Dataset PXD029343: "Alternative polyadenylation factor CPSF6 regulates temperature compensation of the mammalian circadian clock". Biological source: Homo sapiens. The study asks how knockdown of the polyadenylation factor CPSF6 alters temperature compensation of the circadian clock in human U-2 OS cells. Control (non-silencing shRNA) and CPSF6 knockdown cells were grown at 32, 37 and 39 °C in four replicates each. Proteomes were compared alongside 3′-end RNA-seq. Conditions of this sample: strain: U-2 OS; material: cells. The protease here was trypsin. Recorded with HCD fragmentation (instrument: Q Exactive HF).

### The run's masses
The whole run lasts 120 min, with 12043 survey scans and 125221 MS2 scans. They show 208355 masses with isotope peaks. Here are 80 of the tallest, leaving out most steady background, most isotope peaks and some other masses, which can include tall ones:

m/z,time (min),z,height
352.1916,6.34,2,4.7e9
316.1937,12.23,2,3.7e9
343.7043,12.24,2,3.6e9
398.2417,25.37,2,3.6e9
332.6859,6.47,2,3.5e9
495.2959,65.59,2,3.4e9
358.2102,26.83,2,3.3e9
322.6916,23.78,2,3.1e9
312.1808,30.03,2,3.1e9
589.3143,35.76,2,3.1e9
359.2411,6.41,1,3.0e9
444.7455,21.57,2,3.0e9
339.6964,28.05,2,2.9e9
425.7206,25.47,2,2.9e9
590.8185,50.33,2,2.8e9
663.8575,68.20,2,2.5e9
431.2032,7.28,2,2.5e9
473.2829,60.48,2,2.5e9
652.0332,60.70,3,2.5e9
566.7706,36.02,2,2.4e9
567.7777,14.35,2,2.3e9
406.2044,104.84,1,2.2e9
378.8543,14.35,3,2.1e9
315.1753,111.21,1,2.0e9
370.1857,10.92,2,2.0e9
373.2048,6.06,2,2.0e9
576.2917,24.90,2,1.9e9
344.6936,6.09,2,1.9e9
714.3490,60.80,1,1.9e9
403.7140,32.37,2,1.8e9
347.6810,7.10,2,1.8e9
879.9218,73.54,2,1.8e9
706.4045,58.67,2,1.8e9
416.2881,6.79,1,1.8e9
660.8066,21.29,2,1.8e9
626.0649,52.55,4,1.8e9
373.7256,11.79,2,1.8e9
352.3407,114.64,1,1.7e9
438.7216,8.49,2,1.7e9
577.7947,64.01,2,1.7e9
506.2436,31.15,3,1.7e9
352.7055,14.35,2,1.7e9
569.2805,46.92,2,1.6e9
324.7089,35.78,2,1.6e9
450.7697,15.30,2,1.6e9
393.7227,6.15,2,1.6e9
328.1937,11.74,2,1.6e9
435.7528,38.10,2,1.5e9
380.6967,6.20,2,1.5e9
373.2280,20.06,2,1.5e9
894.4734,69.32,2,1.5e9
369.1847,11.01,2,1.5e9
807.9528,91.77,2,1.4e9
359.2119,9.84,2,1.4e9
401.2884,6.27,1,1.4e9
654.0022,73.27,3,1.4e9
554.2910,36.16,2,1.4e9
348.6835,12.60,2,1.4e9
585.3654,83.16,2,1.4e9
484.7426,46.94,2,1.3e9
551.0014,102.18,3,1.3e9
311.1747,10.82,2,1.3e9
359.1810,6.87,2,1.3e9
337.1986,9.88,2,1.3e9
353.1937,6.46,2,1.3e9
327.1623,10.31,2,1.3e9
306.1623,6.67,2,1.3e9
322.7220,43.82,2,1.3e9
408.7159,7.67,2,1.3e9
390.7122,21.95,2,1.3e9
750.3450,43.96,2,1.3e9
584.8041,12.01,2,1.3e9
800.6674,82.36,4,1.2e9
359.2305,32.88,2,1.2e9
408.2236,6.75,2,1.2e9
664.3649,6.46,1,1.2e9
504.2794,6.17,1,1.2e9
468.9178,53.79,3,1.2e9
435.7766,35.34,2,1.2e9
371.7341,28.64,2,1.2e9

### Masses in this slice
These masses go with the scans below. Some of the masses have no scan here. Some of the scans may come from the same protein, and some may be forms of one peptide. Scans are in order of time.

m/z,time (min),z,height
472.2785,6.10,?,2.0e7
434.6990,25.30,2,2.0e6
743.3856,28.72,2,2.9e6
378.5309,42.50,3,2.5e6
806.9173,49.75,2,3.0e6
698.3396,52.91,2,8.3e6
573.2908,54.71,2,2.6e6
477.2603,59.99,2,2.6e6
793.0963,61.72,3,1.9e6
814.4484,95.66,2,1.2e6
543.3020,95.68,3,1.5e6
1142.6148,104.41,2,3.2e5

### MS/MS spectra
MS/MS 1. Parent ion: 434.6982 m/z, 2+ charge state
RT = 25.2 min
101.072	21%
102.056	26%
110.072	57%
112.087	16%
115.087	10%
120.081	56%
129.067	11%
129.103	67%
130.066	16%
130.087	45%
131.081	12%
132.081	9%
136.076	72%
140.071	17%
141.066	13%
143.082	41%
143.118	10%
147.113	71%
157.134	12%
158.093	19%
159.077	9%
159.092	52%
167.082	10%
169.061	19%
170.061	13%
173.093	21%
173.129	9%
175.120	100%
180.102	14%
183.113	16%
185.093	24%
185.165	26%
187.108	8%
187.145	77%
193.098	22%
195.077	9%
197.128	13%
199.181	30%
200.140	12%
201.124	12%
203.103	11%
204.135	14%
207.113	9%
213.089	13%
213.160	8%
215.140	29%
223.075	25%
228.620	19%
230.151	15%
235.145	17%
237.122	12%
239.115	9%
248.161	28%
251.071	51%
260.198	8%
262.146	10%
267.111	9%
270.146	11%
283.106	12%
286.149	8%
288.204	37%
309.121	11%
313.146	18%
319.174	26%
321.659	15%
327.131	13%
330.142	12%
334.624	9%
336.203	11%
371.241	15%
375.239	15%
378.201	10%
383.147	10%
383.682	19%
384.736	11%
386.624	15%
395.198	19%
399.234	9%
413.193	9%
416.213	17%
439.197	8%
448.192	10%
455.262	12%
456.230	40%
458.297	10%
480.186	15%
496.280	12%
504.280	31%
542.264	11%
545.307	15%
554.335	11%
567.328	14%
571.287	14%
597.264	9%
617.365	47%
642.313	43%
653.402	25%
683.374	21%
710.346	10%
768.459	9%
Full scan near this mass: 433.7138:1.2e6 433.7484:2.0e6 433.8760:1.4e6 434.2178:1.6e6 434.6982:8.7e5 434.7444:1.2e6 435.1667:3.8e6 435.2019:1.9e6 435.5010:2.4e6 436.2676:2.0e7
Interpretation: [-17.0265]-QTNFM[+15.9949]TK
Match probability: 0.98
Source protein: Tyrosine--tRNA ligase, cytoplasmic (YARS1, P54577)
Peaks accounted for:
| m/z | ion |
|---|---|
| 147.113 | y1 |
| 129.103 | y1-H2O |
| 120.081 | imm(F) |
| 130.087 | y1-NH3 |
| 248.161 | y2 |
| 185.093 | a2 |
| 101.072 | imm(Q) |
| 395.198 | y3 |
| 230.151 | y2-H2O |
| 213.089 | b2 |
| 327.131 | b3 |
| 542.264 | y4 |
| 309.121 | b3-H2O |
| 195.077 | b2-H2O |

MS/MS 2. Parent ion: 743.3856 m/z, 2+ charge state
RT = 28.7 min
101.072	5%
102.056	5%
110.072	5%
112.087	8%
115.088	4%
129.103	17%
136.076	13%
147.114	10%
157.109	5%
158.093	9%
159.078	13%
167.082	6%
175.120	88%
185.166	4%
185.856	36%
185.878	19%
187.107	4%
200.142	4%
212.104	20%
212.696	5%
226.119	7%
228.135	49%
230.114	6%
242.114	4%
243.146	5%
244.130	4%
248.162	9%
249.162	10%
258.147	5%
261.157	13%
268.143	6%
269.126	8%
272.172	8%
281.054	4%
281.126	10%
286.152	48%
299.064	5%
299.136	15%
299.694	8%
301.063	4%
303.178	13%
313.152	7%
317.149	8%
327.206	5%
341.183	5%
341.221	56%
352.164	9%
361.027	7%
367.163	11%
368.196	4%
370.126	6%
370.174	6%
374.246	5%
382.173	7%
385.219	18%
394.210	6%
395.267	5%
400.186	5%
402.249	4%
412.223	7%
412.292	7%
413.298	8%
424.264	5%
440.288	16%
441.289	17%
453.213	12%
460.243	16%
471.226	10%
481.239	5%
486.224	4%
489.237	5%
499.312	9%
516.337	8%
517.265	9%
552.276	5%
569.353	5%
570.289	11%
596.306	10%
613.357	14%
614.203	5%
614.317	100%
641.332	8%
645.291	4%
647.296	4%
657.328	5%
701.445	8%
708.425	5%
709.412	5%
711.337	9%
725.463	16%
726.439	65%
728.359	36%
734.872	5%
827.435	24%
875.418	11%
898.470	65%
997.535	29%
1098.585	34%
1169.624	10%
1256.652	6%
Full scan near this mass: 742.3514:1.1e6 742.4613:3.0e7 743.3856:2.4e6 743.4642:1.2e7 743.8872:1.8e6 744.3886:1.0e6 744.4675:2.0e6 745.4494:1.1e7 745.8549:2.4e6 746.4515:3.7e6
Interpretation: ASASATVAVNPGPDTK
Match probability: 0.99
Source protein: Beta-crystallin B1 (CRYBB1, P53674)
Peaks accounted for:
| m/z | ion |
|---|---|
| 614.317 | y6 |
| 898.470 | y9 |
| 728.359 | y7 |
| 1098.585 | y11 |
| 997.535 | y10 |
| 827.435 | y8 |
| 212.104 | b3-H2O |
| 129.103 | y1-H2O |
| 460.243 | y4 |
| 299.136 | b4-H2O |
| 159.078 | b2 |
| 367.163 | int PGPD |
| 570.289 | b7-H2O |
| 147.114 | y1 |
| 1169.624 | y12 |
| 471.226 | b6-H2O |
| 596.306 | y6-H2O |
| 517.265 | y5 |
| 248.162 | y2 |
| 711.337 | y7-NH3 |
| 317.149 | b4 |
| 641.332 | b8-H2O |
| 269.126 | int NPG |
| 370.174 | b5-H2O |
| 230.114 | b3 |
| 1256.652 | y13 |
| 734.872 | precursor-NH3 2+ |
| 489.237 | b6 |
| 368.196 | int VNPG |

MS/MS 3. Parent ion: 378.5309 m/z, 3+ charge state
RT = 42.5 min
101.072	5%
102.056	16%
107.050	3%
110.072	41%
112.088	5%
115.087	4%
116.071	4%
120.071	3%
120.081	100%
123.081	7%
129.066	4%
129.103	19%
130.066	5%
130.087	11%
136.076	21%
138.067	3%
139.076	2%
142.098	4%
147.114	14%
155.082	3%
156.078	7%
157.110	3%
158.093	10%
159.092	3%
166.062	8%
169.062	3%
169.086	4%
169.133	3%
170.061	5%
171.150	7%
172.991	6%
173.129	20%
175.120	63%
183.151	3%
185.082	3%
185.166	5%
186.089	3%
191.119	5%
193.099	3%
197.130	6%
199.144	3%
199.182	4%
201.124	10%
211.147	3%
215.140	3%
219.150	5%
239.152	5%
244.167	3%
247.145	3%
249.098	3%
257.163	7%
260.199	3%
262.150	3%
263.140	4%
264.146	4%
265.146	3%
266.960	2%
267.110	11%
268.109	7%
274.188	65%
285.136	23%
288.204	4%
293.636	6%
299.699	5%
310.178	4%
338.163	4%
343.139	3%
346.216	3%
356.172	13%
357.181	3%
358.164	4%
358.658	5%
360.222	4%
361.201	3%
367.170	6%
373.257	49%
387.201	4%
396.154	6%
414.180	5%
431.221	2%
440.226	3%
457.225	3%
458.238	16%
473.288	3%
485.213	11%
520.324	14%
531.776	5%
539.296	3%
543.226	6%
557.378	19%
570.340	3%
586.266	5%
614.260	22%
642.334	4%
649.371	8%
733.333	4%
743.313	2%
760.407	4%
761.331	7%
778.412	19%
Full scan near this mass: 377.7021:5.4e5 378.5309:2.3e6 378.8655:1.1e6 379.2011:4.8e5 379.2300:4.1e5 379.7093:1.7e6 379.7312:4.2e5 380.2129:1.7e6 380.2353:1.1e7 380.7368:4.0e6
Interpretation: AFHEEFVVR
Match probability: 0.99
Source protein: RNA-binding protein FXR1 (FXR1, P51114)
Peaks accounted for:
| m/z | ion |
|---|---|
| 120.081 | imm(F) |
| 274.188 | y2 |
| 175.120 | y1 |
| 373.257 | y3 |
| 110.072 | imm(H) |
| 285.136 | int FH |
| 614.260 | b5 |
| 778.412 | y6 |
| 458.238 | y7 2+ |
| 102.056 | imm(E) |
| 520.324 | y4 |
| 356.172 | b3 |
| 485.213 | b4 |
| 267.110 | int HE |
| 158.093 | y1-NH3 |
| 649.371 | y5 |
| 761.331 | b6 |
| 257.163 | y2-NH3 |
| 171.150 | int VV-CO |
| 396.154 | int HEE |
| 543.226 | int FHEE |
| 414.180 | int FHE |
| 531.776 | y8 2+ |
| 112.088 | imm(R-NH3) |
| 191.119 | a2 |
| 219.150 | int FV-CO |
| 586.266 | a5 |
| 760.407 | y6-H2O |
| 733.333 | a6 |
| 338.163 | b3-H2O |
| 346.216 | int FVV |
| 249.098 | int HE-H2O |
| 457.225 | a4 |
| 157.110 | y1-H2O |
| 247.145 | int FV |
| 199.144 | int VV |
| 743.313 | b6-H2O |

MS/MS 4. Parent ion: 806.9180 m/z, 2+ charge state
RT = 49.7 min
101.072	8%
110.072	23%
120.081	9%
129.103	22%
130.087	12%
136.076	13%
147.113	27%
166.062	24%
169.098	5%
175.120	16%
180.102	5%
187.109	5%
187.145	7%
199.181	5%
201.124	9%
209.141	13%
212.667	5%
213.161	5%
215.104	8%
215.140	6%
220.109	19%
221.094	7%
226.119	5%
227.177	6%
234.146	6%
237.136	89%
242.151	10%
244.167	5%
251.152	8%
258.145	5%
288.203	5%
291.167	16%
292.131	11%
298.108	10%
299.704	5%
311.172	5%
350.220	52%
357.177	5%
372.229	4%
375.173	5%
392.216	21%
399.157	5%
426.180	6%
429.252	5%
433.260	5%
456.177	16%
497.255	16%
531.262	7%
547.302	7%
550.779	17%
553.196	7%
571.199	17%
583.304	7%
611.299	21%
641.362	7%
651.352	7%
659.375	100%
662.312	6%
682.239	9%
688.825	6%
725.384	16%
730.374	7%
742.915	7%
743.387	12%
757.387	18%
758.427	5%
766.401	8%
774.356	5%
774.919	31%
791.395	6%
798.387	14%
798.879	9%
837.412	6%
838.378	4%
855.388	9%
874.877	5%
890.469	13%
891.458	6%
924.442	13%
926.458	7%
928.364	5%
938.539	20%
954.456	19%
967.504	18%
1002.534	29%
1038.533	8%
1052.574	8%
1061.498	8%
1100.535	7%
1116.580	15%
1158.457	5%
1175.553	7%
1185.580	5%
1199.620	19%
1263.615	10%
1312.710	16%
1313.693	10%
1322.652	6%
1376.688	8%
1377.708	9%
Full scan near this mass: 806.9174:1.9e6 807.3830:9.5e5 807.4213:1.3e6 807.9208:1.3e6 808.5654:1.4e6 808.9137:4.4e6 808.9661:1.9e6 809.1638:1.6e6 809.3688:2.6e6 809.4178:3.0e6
Interpretation: VHLM[+15.9949]NPM[+15.9949]VPGLTGSK
Match probability: 0.99
Source protein: Tyrosine--tRNA ligase, cytoplasmic (YARS1, P54577)
Peaks accounted for:
| m/z | ion |
|---|---|
| 659.375 | y7 |
| 237.136 | b2 |
| 350.220 | b3 |
| 774.919 | precursor-CH4SO 2+ |
| 1002.534 | y10 |
| 147.113 | y1 |
| 110.072 | imm(H) |
| 129.103 | y1-H2O |
| 611.299 | b5 |
| 392.216 | y4 |
| 938.539 | y10-CH4SO |
| 1199.620 | y12-CH4SO |
| 954.456 | b8 |
| 757.387 | y14 2+ |
| 725.384 | y14-CH4SO 2+ |
| 497.255 | b4 |
| 291.167 | y3 |
| 1116.580 | y11 |
| 209.141 | a2 |
| 130.087 | y1-NH3 |
| 1263.615 | y12 |
| 855.388 | b7 |
| 251.152 | int HL |
| 1052.574 | y11-CH4SO |
| 1376.688 | y13 |
| 547.302 | b5-CH4SO |
| 187.145 | int LT-CO |
| 641.362 | y7-H2O |
| 926.458 | a8 |
| 583.304 | a5 |
| 791.395 | b7-CH4SO |
| 215.140 | int LT |
| 234.146 | y2 |
| 375.173 | int LM[+15.9949]N |
| 433.260 | b4-CH4SO |
Probably mixed in: GYAFNHSADFETVR, 2+, precursor 807.38. Ions: y1 175.120, b2 221.094, b3 292.131, y5 651.352, y7 837.412, y8 924.442, y9 1061.498, y10 1175.553

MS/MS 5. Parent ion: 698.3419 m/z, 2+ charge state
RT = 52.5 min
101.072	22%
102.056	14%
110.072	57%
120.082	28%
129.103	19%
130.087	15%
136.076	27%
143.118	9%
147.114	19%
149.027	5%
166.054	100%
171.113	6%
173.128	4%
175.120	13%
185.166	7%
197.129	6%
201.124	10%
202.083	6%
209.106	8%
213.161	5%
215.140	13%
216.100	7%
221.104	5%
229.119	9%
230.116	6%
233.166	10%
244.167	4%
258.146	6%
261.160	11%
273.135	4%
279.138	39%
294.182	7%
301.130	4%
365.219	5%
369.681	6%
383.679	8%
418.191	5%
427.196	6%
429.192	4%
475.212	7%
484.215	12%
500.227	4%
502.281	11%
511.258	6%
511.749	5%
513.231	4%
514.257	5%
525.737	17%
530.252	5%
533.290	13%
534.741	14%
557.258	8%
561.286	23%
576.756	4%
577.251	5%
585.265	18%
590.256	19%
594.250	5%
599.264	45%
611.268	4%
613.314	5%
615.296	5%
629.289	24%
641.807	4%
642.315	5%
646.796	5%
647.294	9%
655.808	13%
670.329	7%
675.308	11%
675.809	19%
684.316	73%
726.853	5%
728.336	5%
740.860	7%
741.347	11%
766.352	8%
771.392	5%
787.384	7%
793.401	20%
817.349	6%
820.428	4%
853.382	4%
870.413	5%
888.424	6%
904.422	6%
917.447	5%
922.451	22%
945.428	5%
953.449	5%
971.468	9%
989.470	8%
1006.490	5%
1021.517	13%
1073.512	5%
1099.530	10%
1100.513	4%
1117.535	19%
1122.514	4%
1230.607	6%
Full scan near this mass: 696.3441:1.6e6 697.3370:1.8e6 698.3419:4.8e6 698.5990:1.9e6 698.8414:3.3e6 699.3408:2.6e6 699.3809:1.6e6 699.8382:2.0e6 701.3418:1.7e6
Interpretation: IFYHPETTQLM[+15.9949]
Match probability: 0.99
Source protein: RNA-binding protein FXR1 (FXR1, P51114)
Peaks accounted for:
| m/z | ion |
|---|---|
| 166.054 | y1 |
| 110.072 | imm(H) |
| 279.138 | y2 |
| 120.082 | imm(F) |
| 136.076 | imm(Y) |
| 561.286 | b4 |
| 101.072 | imm(Q) |
| 1117.535 | b9 |
| 102.056 | imm(E) |
| 215.140 | y2-CH4SO |
| 533.290 | a4 |
| 261.160 | b2 |
| 233.166 | a2 |
| 1099.530 | b9-H2O |
| 971.468 | b8-H2O |
| 557.258 | int PETTQ |
| 989.470 | b8 |
| 787.384 | b6 |
| 888.424 | b7 |
| 1230.607 | b10 |
| 771.392 | y7-CH4SO |
| 870.413 | b7-H2O |
| 1100.513 | b9-NH3 |

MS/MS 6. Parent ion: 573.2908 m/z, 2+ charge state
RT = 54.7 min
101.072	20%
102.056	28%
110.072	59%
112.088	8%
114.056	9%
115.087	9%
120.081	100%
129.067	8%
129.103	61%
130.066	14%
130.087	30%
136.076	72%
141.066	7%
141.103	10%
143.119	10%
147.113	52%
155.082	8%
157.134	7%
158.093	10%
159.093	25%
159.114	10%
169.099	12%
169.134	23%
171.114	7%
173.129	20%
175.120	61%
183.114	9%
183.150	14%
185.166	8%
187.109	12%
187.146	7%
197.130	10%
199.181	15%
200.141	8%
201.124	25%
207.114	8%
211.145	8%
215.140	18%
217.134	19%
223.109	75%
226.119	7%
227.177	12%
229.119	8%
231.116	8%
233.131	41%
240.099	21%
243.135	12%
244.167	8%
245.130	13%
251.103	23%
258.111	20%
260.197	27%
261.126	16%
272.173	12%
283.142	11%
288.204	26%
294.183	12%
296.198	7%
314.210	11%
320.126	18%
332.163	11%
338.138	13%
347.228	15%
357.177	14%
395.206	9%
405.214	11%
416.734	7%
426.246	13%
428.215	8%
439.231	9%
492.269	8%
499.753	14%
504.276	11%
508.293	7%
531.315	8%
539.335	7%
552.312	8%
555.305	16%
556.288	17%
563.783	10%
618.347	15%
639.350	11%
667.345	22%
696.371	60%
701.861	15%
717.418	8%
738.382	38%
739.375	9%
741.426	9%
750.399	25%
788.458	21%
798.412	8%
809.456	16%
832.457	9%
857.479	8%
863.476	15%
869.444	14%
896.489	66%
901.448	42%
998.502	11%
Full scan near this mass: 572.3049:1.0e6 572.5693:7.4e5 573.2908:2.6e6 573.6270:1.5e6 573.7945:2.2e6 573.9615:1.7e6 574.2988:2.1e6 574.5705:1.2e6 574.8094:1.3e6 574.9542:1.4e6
Interpretation: FPYAYVTER
Match probability: 0.99
Source protein: Nonsense-mediated mRNA decay factor SMG8 (SMG8, Q8ND04)
Peaks accounted for:
| m/z | ion |
|---|---|
| 120.081 | imm(F) |
| 136.076 | imm(Y) |
| 175.120 | y1 |
| 901.448 | y7 |
| 738.382 | y6 |
| 102.056 | imm(E) |
| 667.345 | y5 |
| 217.134 | a2 |
| 499.753 | y8 2+ |
| 245.130 | b2 |
| 405.214 | y3 |
| 504.276 | y4 |
| 998.502 | y8 |
| 332.163 | int PYA |
| 158.093 | y1-NH3 |
| 112.088 | imm(R-NH3) |
Probably mixed in: M[+15.9949]LLETDHINQIGYR, 3+, precursor 573.63. Ions: b2 261.126, y3 395.206, y4 508.293, y6 750.399, y7 863.476

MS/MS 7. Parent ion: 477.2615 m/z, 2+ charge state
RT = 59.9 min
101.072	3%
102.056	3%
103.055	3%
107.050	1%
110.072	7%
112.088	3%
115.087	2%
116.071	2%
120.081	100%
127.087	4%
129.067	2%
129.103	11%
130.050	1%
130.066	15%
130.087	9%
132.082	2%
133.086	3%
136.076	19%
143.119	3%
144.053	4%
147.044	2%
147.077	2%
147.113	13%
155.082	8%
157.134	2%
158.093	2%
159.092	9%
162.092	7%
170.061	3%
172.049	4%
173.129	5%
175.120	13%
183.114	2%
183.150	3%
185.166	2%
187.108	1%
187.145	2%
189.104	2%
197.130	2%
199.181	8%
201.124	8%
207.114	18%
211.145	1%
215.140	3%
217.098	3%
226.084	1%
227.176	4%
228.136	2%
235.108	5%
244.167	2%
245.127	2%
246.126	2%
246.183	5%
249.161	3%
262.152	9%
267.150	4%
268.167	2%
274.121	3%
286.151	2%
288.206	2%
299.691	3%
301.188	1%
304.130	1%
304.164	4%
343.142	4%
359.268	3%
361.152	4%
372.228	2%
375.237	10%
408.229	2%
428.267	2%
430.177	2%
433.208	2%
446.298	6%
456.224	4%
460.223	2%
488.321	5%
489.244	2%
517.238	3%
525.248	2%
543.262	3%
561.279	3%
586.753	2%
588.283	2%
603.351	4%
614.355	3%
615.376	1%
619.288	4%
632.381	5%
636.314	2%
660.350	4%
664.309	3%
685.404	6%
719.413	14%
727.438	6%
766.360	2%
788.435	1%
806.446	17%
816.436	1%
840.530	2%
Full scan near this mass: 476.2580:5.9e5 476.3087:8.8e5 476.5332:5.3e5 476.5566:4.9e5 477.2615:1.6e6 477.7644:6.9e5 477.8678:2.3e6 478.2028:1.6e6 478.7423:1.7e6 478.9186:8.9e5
Interpretation: FSSWSLVK
Match probability: 0.99
Source protein: Nonsense-mediated mRNA decay factor SMG8 (SMG8, Q8ND04)
Peaks accounted for:
| m/z | ion |
|---|---|
| 120.081 | imm(F) |
| 207.114 | a2 |
| 806.446 | y7 |
| 719.413 | y6 |
| 147.113 | y1 |
| 129.103 | y1-H2O |
| 159.092 | imm(W) |
| 130.087 | y1-NH3 |
| 201.124 | int SL |
| 446.298 | y4 |
| 235.108 | b2 |
| 246.183 | y2 |
| 173.129 | int SL-CO |
| 632.381 | y5 |
| 343.142 | int SSW-H2O |
| 361.152 | int SSW |
| 359.268 | y3 |
| 215.140 | y4-NH3 2+ |
| 217.098 | b2-H2O |
| 274.121 | int SW |
| 183.114 | int SL-H2O |
| 246.126 | int SW-CO |
| 788.435 | y7-H2O |
| 304.130 | b3-H2O |
Probably mixed in: ILLLEAGPK, 2+, precursor 477.31. Ions: b2 227.176, y2 244.167, y3 301.188, y4 372.228, y6 614.355, y7 727.438, y8 840.530

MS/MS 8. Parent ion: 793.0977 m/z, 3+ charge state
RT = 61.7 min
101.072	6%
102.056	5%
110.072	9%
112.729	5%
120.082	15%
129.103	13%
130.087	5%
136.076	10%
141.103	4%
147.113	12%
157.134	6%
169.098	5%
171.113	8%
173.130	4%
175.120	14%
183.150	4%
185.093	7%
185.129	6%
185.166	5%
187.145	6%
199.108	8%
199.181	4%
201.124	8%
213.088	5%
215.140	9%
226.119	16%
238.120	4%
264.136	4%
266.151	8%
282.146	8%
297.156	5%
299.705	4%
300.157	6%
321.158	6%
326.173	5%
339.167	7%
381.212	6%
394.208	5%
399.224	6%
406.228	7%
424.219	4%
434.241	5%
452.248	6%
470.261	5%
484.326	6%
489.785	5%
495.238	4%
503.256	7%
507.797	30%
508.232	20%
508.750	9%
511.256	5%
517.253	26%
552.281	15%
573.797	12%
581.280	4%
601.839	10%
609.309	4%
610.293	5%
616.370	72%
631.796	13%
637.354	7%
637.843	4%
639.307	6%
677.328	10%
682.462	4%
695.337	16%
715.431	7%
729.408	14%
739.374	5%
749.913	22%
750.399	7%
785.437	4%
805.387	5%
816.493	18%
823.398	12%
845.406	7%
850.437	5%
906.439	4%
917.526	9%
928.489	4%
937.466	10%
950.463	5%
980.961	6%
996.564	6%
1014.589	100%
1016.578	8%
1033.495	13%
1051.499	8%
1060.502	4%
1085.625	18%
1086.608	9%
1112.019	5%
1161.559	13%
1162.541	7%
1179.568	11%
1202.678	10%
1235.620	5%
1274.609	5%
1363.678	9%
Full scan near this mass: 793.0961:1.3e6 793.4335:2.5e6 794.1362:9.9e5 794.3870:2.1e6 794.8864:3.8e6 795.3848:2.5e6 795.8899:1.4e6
Interpretation: GAPPAGTSPSPGTTLAPTTVPITSAK
Match probability: 0.99
Source protein: Beta-crystallin B1 (CRYBB1, P53674)
Peaks accounted for:
| m/z | ion |
|---|---|
| 1014.589 | y10 |
| 616.370 | y6 |
| 507.797 | y10 2+ |
| 1085.625 | y11 |
| 816.493 | y8 |
| 226.119 | b3 |
| 552.281 | b7 |
| 729.408 | y15 2+ |
| 129.103 | y1-H2O |
| 1161.559 | b14-H2O |
| 147.113 | y1 |
| 823.398 | b10 |
| 1179.568 | b14 |
| 1363.678 | b16 |
| 215.140 | int TL |
| 917.526 | y9 |
| 266.151 | int APP |
| 199.108 | int PT |
| 171.113 | int PT-CO |
| 282.146 | int PSP |
| 201.124 | y2-NH3 |
| 185.093 | int SP |
| 406.228 | y4 |
| 339.167 | int PSPG |
| 715.431 | y7 |
| 101.072 | a2 |
| 639.307 | b8 |
| 399.224 | int PTTV |
| 996.564 | y10-H2O |
| 185.129 | int LA |
| 187.145 | int TL-CO |
| 300.157 | int PTT |
| 157.134 | int LA-CO |
| 511.256 | int PPAGTS |
| 130.087 | y1-NH3 |
| 805.387 | b10-H2O |
| 169.098 | int AP |
| 394.208 | b5 |
| 470.261 | int PGTTL |
| 264.136 | int PSP-H2O |
| 141.103 | int AP-CO |
| 424.219 | int PPAGT |
| 1060.502 | b13-H2O |

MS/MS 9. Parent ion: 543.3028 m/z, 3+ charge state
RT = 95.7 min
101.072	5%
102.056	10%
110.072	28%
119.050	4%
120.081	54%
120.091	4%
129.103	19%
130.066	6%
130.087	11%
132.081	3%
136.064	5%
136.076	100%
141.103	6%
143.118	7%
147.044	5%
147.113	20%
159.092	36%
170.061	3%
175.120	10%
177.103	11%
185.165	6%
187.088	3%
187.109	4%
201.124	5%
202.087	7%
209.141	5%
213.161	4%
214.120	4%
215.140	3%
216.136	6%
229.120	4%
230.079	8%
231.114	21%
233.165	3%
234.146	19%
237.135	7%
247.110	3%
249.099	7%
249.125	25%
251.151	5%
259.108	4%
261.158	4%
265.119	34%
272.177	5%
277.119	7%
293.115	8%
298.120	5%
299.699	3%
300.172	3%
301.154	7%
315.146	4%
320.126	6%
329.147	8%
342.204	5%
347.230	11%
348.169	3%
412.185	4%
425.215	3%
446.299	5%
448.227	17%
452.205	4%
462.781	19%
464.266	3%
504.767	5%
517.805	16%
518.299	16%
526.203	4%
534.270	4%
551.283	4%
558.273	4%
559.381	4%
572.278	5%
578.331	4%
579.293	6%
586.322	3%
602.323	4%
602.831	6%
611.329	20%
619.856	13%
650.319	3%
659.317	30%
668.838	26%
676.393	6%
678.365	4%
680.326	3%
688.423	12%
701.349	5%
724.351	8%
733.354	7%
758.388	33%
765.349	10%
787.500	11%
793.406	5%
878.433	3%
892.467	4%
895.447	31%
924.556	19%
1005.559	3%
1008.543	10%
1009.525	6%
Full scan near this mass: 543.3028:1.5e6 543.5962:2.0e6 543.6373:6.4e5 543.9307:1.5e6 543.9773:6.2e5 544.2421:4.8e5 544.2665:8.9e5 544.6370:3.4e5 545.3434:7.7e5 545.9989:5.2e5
Interpretation: EFLWQHVELVLSK
Match probability: 0.99
Source protein: Nonsense-mediated mRNA decay factor SMG8 (SMG8, Q8ND04)
Peaks accounted for:
| m/z | ion |
|---|---|
| 120.081 | imm(F) |
| 159.092 | imm(W) |
| 110.072 | imm(H) |
| 249.125 | a2 |
| 611.329 | y10-NH3 2+ |
| 147.113 | y1 |
| 462.781 | y8 2+ |
| 129.103 | y1-H2O |
| 924.556 | y8 |
| 234.146 | y2 |
| 517.805 | y9-H2O 2+ |
| 518.299 | y9-NH3 2+ |
| 619.856 | y10 2+ |
| 688.423 | y6 |
| 130.087 | y1-NH3 |
| 347.230 | y3 |
| 787.500 | y7 |
| 102.056 | a1 |
| 277.119 | b2 |
| 676.393 | y11 2+ |
| 216.136 | y2-H2O |
| 446.299 | y4 |
| 342.204 | int VEL |
| 101.072 | imm(Q) |
| 559.381 | y5 |
| 452.205 | int WQH |
| 259.108 | b2-H2O |
| 558.273 | b4-H2O |
| 215.140 | y4-NH3 2+ |

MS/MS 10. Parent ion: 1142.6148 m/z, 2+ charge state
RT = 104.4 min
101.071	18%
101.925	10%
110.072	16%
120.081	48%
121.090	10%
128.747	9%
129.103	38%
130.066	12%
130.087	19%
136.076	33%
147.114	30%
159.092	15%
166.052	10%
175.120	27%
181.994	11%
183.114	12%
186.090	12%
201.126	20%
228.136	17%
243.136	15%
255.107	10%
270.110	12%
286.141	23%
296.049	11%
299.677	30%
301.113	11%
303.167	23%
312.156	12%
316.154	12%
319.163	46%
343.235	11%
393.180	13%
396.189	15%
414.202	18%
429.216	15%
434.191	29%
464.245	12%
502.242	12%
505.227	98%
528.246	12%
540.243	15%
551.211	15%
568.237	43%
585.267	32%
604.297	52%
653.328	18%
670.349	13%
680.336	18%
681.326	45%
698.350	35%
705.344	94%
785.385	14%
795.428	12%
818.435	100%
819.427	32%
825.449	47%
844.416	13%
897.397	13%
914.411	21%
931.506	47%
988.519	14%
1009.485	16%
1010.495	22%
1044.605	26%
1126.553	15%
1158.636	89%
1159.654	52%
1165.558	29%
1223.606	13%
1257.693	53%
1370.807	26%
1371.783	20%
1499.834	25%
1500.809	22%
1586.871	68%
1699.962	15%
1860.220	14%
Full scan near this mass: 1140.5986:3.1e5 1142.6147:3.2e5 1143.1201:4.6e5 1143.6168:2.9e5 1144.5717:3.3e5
Interpretation: LGDQGNLSELVNLILTVADGDK
Match probability: 0.99
Source protein: Divergent protein kinase domain 1A (DIPK1A, Q5T7M9)
Peaks accounted for:
| m/z | ion |
|---|---|
| 818.435 | y8 |
| 505.227 | y5 |
| 705.344 | y7 |
| 1158.636 | y11 |
| 1586.871 | y15 |
| 1257.693 | y12 |
| 604.297 | y6 |
| 931.506 | y9 |
| 319.163 | y3 |
| 681.326 | b7-NH3 |
| 568.237 | b6-NH3 |
| 129.103 | y1-H2O |
| 698.350 | b7 |
| 585.267 | b6 |
| 147.114 | y1 |
| 434.191 | y4 |
| 1370.807 | y13 |
| 1044.605 | y10 |
| 1499.834 | y14 |
| 286.141 | b3 |
| 1010.495 | b10-NH3 |
| 914.411 | b9 |
| 201.126 | int LS |
| 130.087 | y1-NH3 |
| 101.071 | imm(Q) |
| 680.336 | b7-H2O |
| 414.202 | b4 |
| 228.136 | int NL |
| 1009.485 | b10-H2O |
| 243.136 | int EL |
| 396.189 | b4-H2O |
| 1699.962 | y16 |
| 785.385 | b8 |
| 1223.606 | b12-NH3 |
| 897.397 | b9-NH3 |
| 183.114 | int LS-H2O |
| 186.090 | int QG |
| 301.113 | int GDQ |

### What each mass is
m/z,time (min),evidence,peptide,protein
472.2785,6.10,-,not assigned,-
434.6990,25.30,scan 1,[-17.0265]-QTNFM[+15.9949]TK,YARS1
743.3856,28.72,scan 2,ASASATVAVNPGPDTK,CRYBB1
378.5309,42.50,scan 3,AFHEEFVVR,FXR1
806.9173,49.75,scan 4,VHLM[+15.9949]NPM[+15.9949]VPGLTGSK,YARS1
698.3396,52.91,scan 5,IFYHPETTQLM[+15.9949],FXR1
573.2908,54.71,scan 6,FPYAYVTER,SMG8
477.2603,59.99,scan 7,FSSWSLVK,SMG8
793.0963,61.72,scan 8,GAPPAGTSPSPGTTLAPTTVPITSAK,CRYBB1
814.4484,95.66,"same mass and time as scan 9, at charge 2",EFLWQHVELVLSK,SMG8
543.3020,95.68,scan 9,EFLWQHVELVLSK,SMG8
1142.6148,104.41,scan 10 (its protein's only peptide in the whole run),LGDQGNLSELVNLILTVADGDK,DIPK1A (rests on one peptide)

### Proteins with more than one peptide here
- Scans 1 and 4: 2 peptides of Tyrosine--tRNA ligase, cytoplasmic (YARS1, P54577). These scans cover residues 208-222 and 507-513 of its 528 residues.
- Scans 2 and 8: 2 peptides of Beta-crystallin B1 (CRYBB1, P53674). These scans cover residues 7-22 and 25-50 of its 252 residues.
- Scans 3 and 5: 2 peptides of RNA-binding protein FXR1 (FXR1, P51114). These scans cover residues 159-169 and 218-226 of its 621 residues.
- Scans 6, 7 and 9: 3 peptides of Nonsense-mediated mRNA decay factor SMG8 (SMG8, Q8ND04). These scans cover residues 412-424, 763-770 and 956-964 of its 991 residues.